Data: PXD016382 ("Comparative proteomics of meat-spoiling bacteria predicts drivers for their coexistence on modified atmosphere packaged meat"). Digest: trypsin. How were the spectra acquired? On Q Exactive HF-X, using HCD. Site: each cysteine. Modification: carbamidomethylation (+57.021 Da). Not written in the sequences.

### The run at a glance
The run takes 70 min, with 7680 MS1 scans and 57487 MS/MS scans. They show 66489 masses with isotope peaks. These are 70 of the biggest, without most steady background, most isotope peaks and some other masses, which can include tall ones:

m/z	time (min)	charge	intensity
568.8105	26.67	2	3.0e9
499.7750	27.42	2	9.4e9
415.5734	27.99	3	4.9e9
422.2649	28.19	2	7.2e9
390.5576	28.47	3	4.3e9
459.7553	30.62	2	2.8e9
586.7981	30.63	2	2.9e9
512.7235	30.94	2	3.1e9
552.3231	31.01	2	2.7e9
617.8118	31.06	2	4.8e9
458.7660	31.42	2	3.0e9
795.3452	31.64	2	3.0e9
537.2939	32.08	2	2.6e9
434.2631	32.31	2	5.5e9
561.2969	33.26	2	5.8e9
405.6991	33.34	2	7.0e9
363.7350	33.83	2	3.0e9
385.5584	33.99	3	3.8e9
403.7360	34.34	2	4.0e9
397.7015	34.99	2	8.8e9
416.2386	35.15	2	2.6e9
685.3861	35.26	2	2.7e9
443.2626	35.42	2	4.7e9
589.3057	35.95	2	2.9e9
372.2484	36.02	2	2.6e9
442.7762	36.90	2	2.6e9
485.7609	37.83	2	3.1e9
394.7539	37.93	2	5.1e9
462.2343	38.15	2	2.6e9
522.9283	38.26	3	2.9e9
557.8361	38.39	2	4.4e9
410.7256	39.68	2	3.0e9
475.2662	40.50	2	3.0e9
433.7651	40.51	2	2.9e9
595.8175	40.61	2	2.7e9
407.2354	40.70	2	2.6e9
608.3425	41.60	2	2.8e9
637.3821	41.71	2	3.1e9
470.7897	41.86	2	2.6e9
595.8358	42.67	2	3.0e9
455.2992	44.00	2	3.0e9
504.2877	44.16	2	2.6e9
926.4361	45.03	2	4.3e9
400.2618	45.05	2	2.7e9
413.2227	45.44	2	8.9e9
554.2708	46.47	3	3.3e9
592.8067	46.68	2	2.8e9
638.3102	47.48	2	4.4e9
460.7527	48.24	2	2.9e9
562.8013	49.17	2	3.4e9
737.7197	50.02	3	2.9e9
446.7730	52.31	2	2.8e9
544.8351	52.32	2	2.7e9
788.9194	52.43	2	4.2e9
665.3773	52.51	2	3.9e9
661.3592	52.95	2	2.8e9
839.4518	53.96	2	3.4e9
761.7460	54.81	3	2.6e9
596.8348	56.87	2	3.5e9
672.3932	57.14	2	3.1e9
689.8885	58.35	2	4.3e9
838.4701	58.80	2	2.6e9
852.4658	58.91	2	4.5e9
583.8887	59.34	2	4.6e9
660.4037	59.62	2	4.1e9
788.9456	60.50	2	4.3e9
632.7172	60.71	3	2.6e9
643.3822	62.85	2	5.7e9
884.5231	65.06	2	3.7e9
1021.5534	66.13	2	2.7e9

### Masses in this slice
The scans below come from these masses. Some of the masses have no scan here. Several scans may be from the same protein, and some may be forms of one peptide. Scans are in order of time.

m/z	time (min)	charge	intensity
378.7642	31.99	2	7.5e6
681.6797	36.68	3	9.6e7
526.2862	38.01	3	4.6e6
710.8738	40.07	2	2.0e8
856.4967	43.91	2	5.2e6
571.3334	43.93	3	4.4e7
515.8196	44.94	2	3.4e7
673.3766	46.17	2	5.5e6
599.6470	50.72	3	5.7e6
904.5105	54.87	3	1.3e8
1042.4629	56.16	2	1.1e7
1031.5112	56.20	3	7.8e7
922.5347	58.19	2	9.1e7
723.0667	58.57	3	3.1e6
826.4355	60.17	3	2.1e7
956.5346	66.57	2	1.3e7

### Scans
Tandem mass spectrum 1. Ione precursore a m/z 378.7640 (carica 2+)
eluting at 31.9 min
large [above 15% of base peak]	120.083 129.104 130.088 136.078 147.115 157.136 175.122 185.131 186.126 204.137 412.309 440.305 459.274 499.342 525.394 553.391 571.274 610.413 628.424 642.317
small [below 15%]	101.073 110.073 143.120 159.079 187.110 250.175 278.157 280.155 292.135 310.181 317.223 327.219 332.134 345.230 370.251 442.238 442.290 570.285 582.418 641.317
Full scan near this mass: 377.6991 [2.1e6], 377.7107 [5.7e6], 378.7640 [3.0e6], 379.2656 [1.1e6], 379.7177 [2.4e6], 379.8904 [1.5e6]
Top hit: RVAILGK
Probability: 98%
Fragment ions: 129.104 y1-H2O, 130.088 y1-NH3, 147.115 y1, 186.126 y2-H2O, 187.110 y2-NH3, 204.137 y2, 317.223 y3, 327.219 b3, 370.251 prec-NH3^2, 412.309 a4, 440.305 b4, 525.394 a5, 553.391 b5, 582.418 a6, 610.413 b6

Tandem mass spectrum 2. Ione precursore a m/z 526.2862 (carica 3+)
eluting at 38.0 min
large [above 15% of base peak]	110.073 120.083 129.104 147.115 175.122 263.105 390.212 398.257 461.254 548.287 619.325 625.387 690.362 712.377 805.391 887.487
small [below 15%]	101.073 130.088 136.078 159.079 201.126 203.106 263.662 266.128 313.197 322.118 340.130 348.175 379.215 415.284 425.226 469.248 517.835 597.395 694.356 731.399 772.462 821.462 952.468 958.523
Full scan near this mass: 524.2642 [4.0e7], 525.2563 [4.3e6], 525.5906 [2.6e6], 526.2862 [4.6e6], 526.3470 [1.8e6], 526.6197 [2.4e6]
Top hit: RLQQVFDAASATNR
Probability: 99%
Fragment ions: 101.073 imm. Q, 120.083 imm. F, 159.079 int(AS), 175.122 y1, 263.105 int(FD), 263.662 b4^2, 313.197 b5^2, 390.212 y3, 398.257 b3, 461.254 y4, 548.287 y5, 597.395 a5, 619.325 y6, 625.387 b5, 690.362 y7, 772.462 b6, 805.391 y8, 887.487 b7, 952.468 y9, 958.523 b8

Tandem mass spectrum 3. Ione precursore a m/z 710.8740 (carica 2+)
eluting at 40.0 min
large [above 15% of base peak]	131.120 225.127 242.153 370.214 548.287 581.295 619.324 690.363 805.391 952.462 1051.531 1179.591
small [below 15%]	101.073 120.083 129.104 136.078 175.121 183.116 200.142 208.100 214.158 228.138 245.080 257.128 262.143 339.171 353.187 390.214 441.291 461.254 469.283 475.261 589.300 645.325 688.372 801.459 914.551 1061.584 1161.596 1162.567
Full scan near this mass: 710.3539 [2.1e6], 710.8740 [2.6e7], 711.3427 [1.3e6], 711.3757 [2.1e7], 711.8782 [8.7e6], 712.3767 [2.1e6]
Against scan 2, the neutral mass is about 156.10 Da lighter. The peaks in common include scan 2's y1, y3, y4, y5, y6, y7, y8 and y9. Shifted by that mass: scan 2's b3 to 242.153 (b2 here), b5 to 469.283 (b4 here).
Top hit: LQQVFDAASATNR
Probability: 99%
Fragment ions: 101.073 imm. Q, 120.083 imm. F, 175.121 y1, 200.142 int(QV-CO), 214.158 a2, 225.127 b2-NH3, 228.138 int(QV), 242.153 b2, 257.128 int(QQ), 353.187 b3-NH3, 370.214 b3, 390.214 y3, 441.291 a4, 461.254 y4, 469.283 b4, 548.287 y5, 581.295 y11-H2O^2, 619.324 y6, 645.325 y12-H2O^2, 690.363 y7, 805.391 y8, 952.462 y9, 1051.531 y10, 1162.567 y11-NH3, 1179.591 y11
Probably mixed in: TSTAM(ox)LIVNPSSGK, 2+, precursor 711.38. Ions: 475.261 y5, 589.300 y6, 688.372 y7, 801.459 y8, 1061.584 y10

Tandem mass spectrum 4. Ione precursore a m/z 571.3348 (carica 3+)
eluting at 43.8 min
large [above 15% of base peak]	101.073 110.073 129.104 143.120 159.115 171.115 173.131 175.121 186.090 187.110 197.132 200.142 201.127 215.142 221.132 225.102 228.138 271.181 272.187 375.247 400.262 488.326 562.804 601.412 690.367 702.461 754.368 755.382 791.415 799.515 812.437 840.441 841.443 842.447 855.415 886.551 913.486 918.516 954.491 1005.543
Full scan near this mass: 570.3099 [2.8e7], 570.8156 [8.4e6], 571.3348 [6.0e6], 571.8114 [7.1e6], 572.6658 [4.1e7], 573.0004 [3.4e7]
Top hit: ELEKPTQSPTLILSR
Probability: 90%
Fragment ions: 101.073 imm. Q, 175.121 y1, 215.142 a2, 400.262 y7^2, 488.326 y4, 601.412 y5, 702.461 y6, 799.515 y7, 886.551 y8

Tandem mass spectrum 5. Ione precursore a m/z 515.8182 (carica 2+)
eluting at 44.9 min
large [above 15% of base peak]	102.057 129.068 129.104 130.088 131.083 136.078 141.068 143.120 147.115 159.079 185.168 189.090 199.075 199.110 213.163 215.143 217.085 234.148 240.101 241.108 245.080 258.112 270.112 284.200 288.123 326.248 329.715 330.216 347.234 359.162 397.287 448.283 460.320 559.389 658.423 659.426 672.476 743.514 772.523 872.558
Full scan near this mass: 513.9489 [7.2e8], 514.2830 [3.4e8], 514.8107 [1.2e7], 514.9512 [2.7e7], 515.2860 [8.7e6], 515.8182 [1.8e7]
Top hit: ASEALVIISK
Probability: 99%
Fragment ions: 102.057 imm. E, 129.104 y1-H2O, 130.088 y1-NH3, 131.083 a2, 141.068 b2-H2O, 147.115 y1, 159.079 b2, 185.168 int(LV-CO), 189.090 int(SE-CO), 199.075 int(SE-H2O), 213.163 int(LV), 217.085 int(SE), 234.148 y2, 270.112 b3-H2O, 284.200 int(ALV), 288.123 b3, 326.248 int(LVI), 347.234 y3, 359.162 b4, 397.287 int(ALVI), 460.320 y4, 559.389 y5, 672.476 y6, 743.514 y7, 872.558 y8

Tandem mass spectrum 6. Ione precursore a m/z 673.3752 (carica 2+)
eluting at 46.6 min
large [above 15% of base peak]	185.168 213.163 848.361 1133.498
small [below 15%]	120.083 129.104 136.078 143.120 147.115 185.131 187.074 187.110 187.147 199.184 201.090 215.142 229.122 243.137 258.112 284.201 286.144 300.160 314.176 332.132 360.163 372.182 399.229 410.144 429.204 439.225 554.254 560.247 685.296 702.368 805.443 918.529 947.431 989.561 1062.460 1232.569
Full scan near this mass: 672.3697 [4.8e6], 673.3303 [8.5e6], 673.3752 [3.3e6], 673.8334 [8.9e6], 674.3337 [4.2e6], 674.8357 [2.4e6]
Top hit: GEAVAIIETTDVK
Probability: 90%
Fragment ions: 129.104 y1-H2O, 147.115 y1, 187.074 b2, 258.112 b3, 805.443 y7, 918.529 y8, 989.561 y9
Probably mixed in: LVADVYMDYEK, 2+, precursor 673.33. Ions: 213.163 b2, 284.201 b3, 399.229 b4, 439.225 y3, 554.254 y4, 685.296 y5, 848.361 y6, 947.431 y7, 1062.460 y8, 1133.498 y9, 1232.569 y10

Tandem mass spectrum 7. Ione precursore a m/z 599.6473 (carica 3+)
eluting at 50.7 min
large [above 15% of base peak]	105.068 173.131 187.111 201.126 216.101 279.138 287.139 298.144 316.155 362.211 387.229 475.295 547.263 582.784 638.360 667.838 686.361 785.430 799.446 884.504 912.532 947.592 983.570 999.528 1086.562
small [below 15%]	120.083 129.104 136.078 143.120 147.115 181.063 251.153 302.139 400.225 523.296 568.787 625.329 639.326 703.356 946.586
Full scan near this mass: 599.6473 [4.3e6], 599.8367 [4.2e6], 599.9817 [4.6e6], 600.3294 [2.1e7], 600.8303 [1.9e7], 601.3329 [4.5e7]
Top hit: AVFLSHGHEDAIGALPY
Probability: 90%
Fragment ions: 120.083 imm. F, 136.078 imm. Y, 143.120 a2, 279.138 y2, 547.263 b10^2, 582.784 b11^2, 639.326 b12^2, 667.838 b13^2, 703.356 b14^2

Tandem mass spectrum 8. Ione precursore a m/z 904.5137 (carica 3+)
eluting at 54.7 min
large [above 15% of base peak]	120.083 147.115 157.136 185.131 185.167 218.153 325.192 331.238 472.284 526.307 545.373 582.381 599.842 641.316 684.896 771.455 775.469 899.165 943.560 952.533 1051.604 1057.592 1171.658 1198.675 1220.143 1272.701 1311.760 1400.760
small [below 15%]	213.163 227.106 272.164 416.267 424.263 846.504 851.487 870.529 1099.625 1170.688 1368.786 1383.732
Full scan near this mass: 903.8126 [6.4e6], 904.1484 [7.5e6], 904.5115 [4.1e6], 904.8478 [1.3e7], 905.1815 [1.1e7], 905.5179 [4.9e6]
Top hit: LVNVRPGDTVFIGATNNPATETLLAK
Probability: 99%
Fragment ions: 120.083 imm. F, 147.115 y1, 157.136 int(LA-CO), 185.131 int(LA), 185.167 a2, 213.163 b2, 218.153 y2, 331.238 y3, 472.284 y9^2, 526.307 b10^2, 545.373 y5, 582.381 b5, 599.842 b11^2, 684.896 b13^2, 775.469 y7, 846.504 y8, 851.487 b8, 943.560 y9, 952.533 b9, 1051.604 b10, 1171.658 y11, 1198.675 b11, 1272.701 y12, 1311.760 b12, 1368.786 b13, 1383.732 y14-NH3, 1400.760 y14

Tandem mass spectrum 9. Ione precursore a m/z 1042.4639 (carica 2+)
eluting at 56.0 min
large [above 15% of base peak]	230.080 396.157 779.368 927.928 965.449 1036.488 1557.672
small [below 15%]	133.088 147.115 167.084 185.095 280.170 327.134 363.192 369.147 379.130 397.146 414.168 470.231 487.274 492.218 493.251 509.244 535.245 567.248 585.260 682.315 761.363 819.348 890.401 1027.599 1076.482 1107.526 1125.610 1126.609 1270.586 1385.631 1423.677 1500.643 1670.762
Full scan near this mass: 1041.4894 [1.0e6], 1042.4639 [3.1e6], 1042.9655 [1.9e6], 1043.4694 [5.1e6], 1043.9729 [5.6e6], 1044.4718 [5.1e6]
Top hit: DNPSIGDDYAAWPFGDSEK
Probability: 99%
Fragment ions: 147.115 y1, 167.084 int(PS-H2O), 185.095 int(PS), 230.080 b2, 327.134 b3, 363.192 y3, 396.157 b4-H2O, 414.168 b4, 470.231 int(PSIGD), 509.244 b5-H2O, 535.245 y5, 567.248 b6-NH3, 585.260 int(PSIGDD), 682.315 y6, 761.363 y7-H2O, 779.368 y7, 927.928 y17^2, 965.449 y8, 1036.488 y9, 1107.526 y10, 1270.586 y11, 1385.631 y12, 1500.643 y13, 1557.672 y14, 1670.762 y15

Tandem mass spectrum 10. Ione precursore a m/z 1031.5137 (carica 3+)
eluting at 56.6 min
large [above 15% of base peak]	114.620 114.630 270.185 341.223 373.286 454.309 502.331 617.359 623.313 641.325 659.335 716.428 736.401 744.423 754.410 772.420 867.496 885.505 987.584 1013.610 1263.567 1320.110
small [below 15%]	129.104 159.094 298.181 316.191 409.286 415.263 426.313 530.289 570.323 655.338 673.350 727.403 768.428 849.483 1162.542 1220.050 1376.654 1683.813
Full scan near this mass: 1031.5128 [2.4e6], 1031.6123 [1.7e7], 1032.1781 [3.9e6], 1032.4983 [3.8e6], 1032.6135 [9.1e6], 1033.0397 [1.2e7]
Top hit: GVLALLSDSSEAEHPGYTSSDSVAAQEMLK
Probability: 60%
Fragment ions: 129.104 a2, 270.185 b3, 341.223 b4, 426.313 a5, 454.309 b5, 772.420 y7-H2O, 1162.542 y22^2, 1220.050 y23^2, 1263.567 y24^2, 1320.110 y25^2, 1376.654 y26^2, 1683.813 y16

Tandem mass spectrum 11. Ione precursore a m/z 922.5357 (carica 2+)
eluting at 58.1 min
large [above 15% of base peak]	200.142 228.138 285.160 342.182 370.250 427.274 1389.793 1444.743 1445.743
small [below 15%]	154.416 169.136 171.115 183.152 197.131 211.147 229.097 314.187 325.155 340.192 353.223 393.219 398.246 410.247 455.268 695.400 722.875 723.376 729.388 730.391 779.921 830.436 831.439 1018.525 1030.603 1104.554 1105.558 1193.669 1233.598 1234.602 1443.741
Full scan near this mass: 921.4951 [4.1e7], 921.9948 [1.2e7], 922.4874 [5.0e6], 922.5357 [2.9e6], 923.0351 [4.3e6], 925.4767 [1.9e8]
Top hit: INNIPVYGTELTVALAR
Probability: 90%
Fragment ions: 169.136 int(PV-CO), 171.115 int(VA), 183.152 int(IP-CO), 197.131 int(PV), 200.142 a2, 211.147 int(IP), 228.138 b2, 229.097 int(NN), 314.187 a3, 325.155 b3-NH3, 342.182 b3, 427.274 a4, 455.268 b4, 695.400 y13^2, 1030.603 y10, 1193.669 y11, 1389.793 y13

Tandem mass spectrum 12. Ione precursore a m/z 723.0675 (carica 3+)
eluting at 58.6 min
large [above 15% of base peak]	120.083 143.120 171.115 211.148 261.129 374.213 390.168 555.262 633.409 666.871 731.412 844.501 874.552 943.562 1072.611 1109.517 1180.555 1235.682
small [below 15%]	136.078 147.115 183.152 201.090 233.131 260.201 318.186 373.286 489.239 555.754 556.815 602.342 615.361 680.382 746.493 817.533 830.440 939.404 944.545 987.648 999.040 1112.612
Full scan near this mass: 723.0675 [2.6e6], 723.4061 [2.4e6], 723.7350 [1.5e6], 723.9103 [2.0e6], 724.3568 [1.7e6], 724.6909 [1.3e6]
Top hit: AVFLSH(ox)GHEDAIGALPYLLK
Probability: 35%
Competing matches: AVFLSHGH(ox)EDAIGALPYLLK (prob. 35%)
The site of the modification is ambiguous.
Fragment ions under the best match: 120.083 imm. F, 136.078 imm. Y, 143.120 a2, 147.115 y1, 171.115 b2, 183.152 int(LP-CO), 211.148 int(LP), 233.131 int(PY-CO), 260.201 y2, 261.129 int(PY), 318.186 b3, 373.286 y3, 374.213 int(LPY), 555.262 b10^2, 633.409 y5, 746.493 y6, 817.533 y7, 874.552 y8, 999.040 y18^2, 1109.517 b10, 1180.555 b11

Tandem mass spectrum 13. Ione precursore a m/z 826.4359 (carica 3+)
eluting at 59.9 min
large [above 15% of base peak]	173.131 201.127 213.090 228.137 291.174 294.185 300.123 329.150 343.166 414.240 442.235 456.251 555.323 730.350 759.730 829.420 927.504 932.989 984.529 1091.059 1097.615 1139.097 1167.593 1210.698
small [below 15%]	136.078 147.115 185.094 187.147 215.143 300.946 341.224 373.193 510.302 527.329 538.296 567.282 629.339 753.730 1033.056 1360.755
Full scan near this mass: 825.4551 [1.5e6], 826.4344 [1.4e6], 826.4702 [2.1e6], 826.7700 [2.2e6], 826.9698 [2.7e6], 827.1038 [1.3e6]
Top hit: SIPDSIGTVLHTADGAIVYTGDFK
Probability: 90%
Fragment ions: 136.078 imm. Y, 147.115 y1, 173.131 a2, 201.127 b2, 294.185 y2, 300.123 int(PDS), 341.224 int(GAIV), 567.282 y5, 730.350 y6, 759.730 y22^3, 829.420 y7, 932.989 y18^2, 1033.056 y20^2, 1139.097 y22^2, 1167.593 y11-H2O

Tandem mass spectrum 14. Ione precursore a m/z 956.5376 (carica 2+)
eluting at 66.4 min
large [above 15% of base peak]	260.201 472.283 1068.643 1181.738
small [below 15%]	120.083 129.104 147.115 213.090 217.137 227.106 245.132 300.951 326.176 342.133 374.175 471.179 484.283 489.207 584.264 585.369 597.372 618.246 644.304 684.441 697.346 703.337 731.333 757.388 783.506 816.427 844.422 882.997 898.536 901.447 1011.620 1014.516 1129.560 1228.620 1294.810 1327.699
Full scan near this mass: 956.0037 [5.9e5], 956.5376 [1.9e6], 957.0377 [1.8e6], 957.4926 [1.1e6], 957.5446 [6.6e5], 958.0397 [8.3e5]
Top hit: FPEDELLGIDVVIPDIK
Probability: 99%
Fragment ions: 120.083 imm. F, 129.104 y1-H2O, 147.115 y1, 213.090 int(PD), 217.137 a2, 227.106 int(PE), 245.132 b2, 260.201 y2, 326.176 int(IPD), 342.133 int(PED), 374.175 b3, 471.179 int(PEDE), 472.283 y4, 489.207 b4, 584.264 int(PEDEL), 585.369 y5, 618.246 b5, 684.441 y6, 697.346 int(PEDELL), 703.337 a6, 731.333 b6, 783.506 y7, 816.427 a7, 844.422 b7, 882.997 y16^2, 898.536 y8, 901.447 b8, 1011.620 y9, 1014.516 b9, 1068.643 y10, 1129.560 b10, 1181.738 y11, 1228.620 b11, 1294.810 y12, 1327.699 b12

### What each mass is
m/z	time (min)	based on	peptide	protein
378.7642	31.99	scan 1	RVAILGK	rnjB
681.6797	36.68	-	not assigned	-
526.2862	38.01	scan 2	RLQQVFDAASATNR	rnjB
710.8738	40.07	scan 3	LQQVFDAASATNR	rnjB
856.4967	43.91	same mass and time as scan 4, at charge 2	ELEKPTQSPTLILSR	Bacteriocin immunity protein (A0A291BVE8)
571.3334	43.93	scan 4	ELEKPTQSPTLILSR	Bacteriocin immunity protein (A0A291BVE8)
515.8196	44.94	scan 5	ASEALVIISK	Bacteriocin immunity protein (A0A291BVE8)
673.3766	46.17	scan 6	GEAVAIIETTDVK	ASCH domain-containing protein (A0A1D2KMH0)
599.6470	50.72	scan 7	AVFLSHGHEDAIGALPY	rnjB
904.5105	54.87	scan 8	LVNVRPGDTVFIGATNNPATETLLAK	rnjB
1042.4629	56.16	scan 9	DNPSIGDDYAAWPFGDSEK	ASCH domain-containing protein (A0A1D2KMH0)
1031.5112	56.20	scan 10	GVLALLSDSSEAEHPGYTSSDSVAAQEMLK (uncertain)	rnjB, if the peptide is right
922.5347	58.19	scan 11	INNIPVYGTELTVALAR	rnjB
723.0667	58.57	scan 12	AVFLSH(ox)GHEDAIGALPYLLK (only a guess)	rnjB, if the peptide is right
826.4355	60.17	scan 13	SIPDSIGTVLHTADGAIVYTGDFK	rnjB
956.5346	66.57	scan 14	FPEDELLGIDVVIPDIK	rnjB

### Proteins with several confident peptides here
- Scans 1, 2, 3, 7, 8, 11, 13 and 14: 8 peptides of Ribonuclease J (rnjB, A0A1D2KR52). These scans cover residues 42-58, 69-85, 90-106, 144-167, 239-259 and 321-346 of its 558 residues. Scans 10 and 12 may belong here too.
- Scans 4 and 5: 2 peptides of Bacteriocin immunity protein (CNY62_01410, A0A291BVE8). These scans cover residues 21-30 and 53-67 of its 104 residues.
- Scans 6 and 9: 2 peptides of ASCH domain-containing protein (BTBSAS_40109, A0A1D2KMH0). These scans cover residues 16-34 and 78-90 of its 150 residues.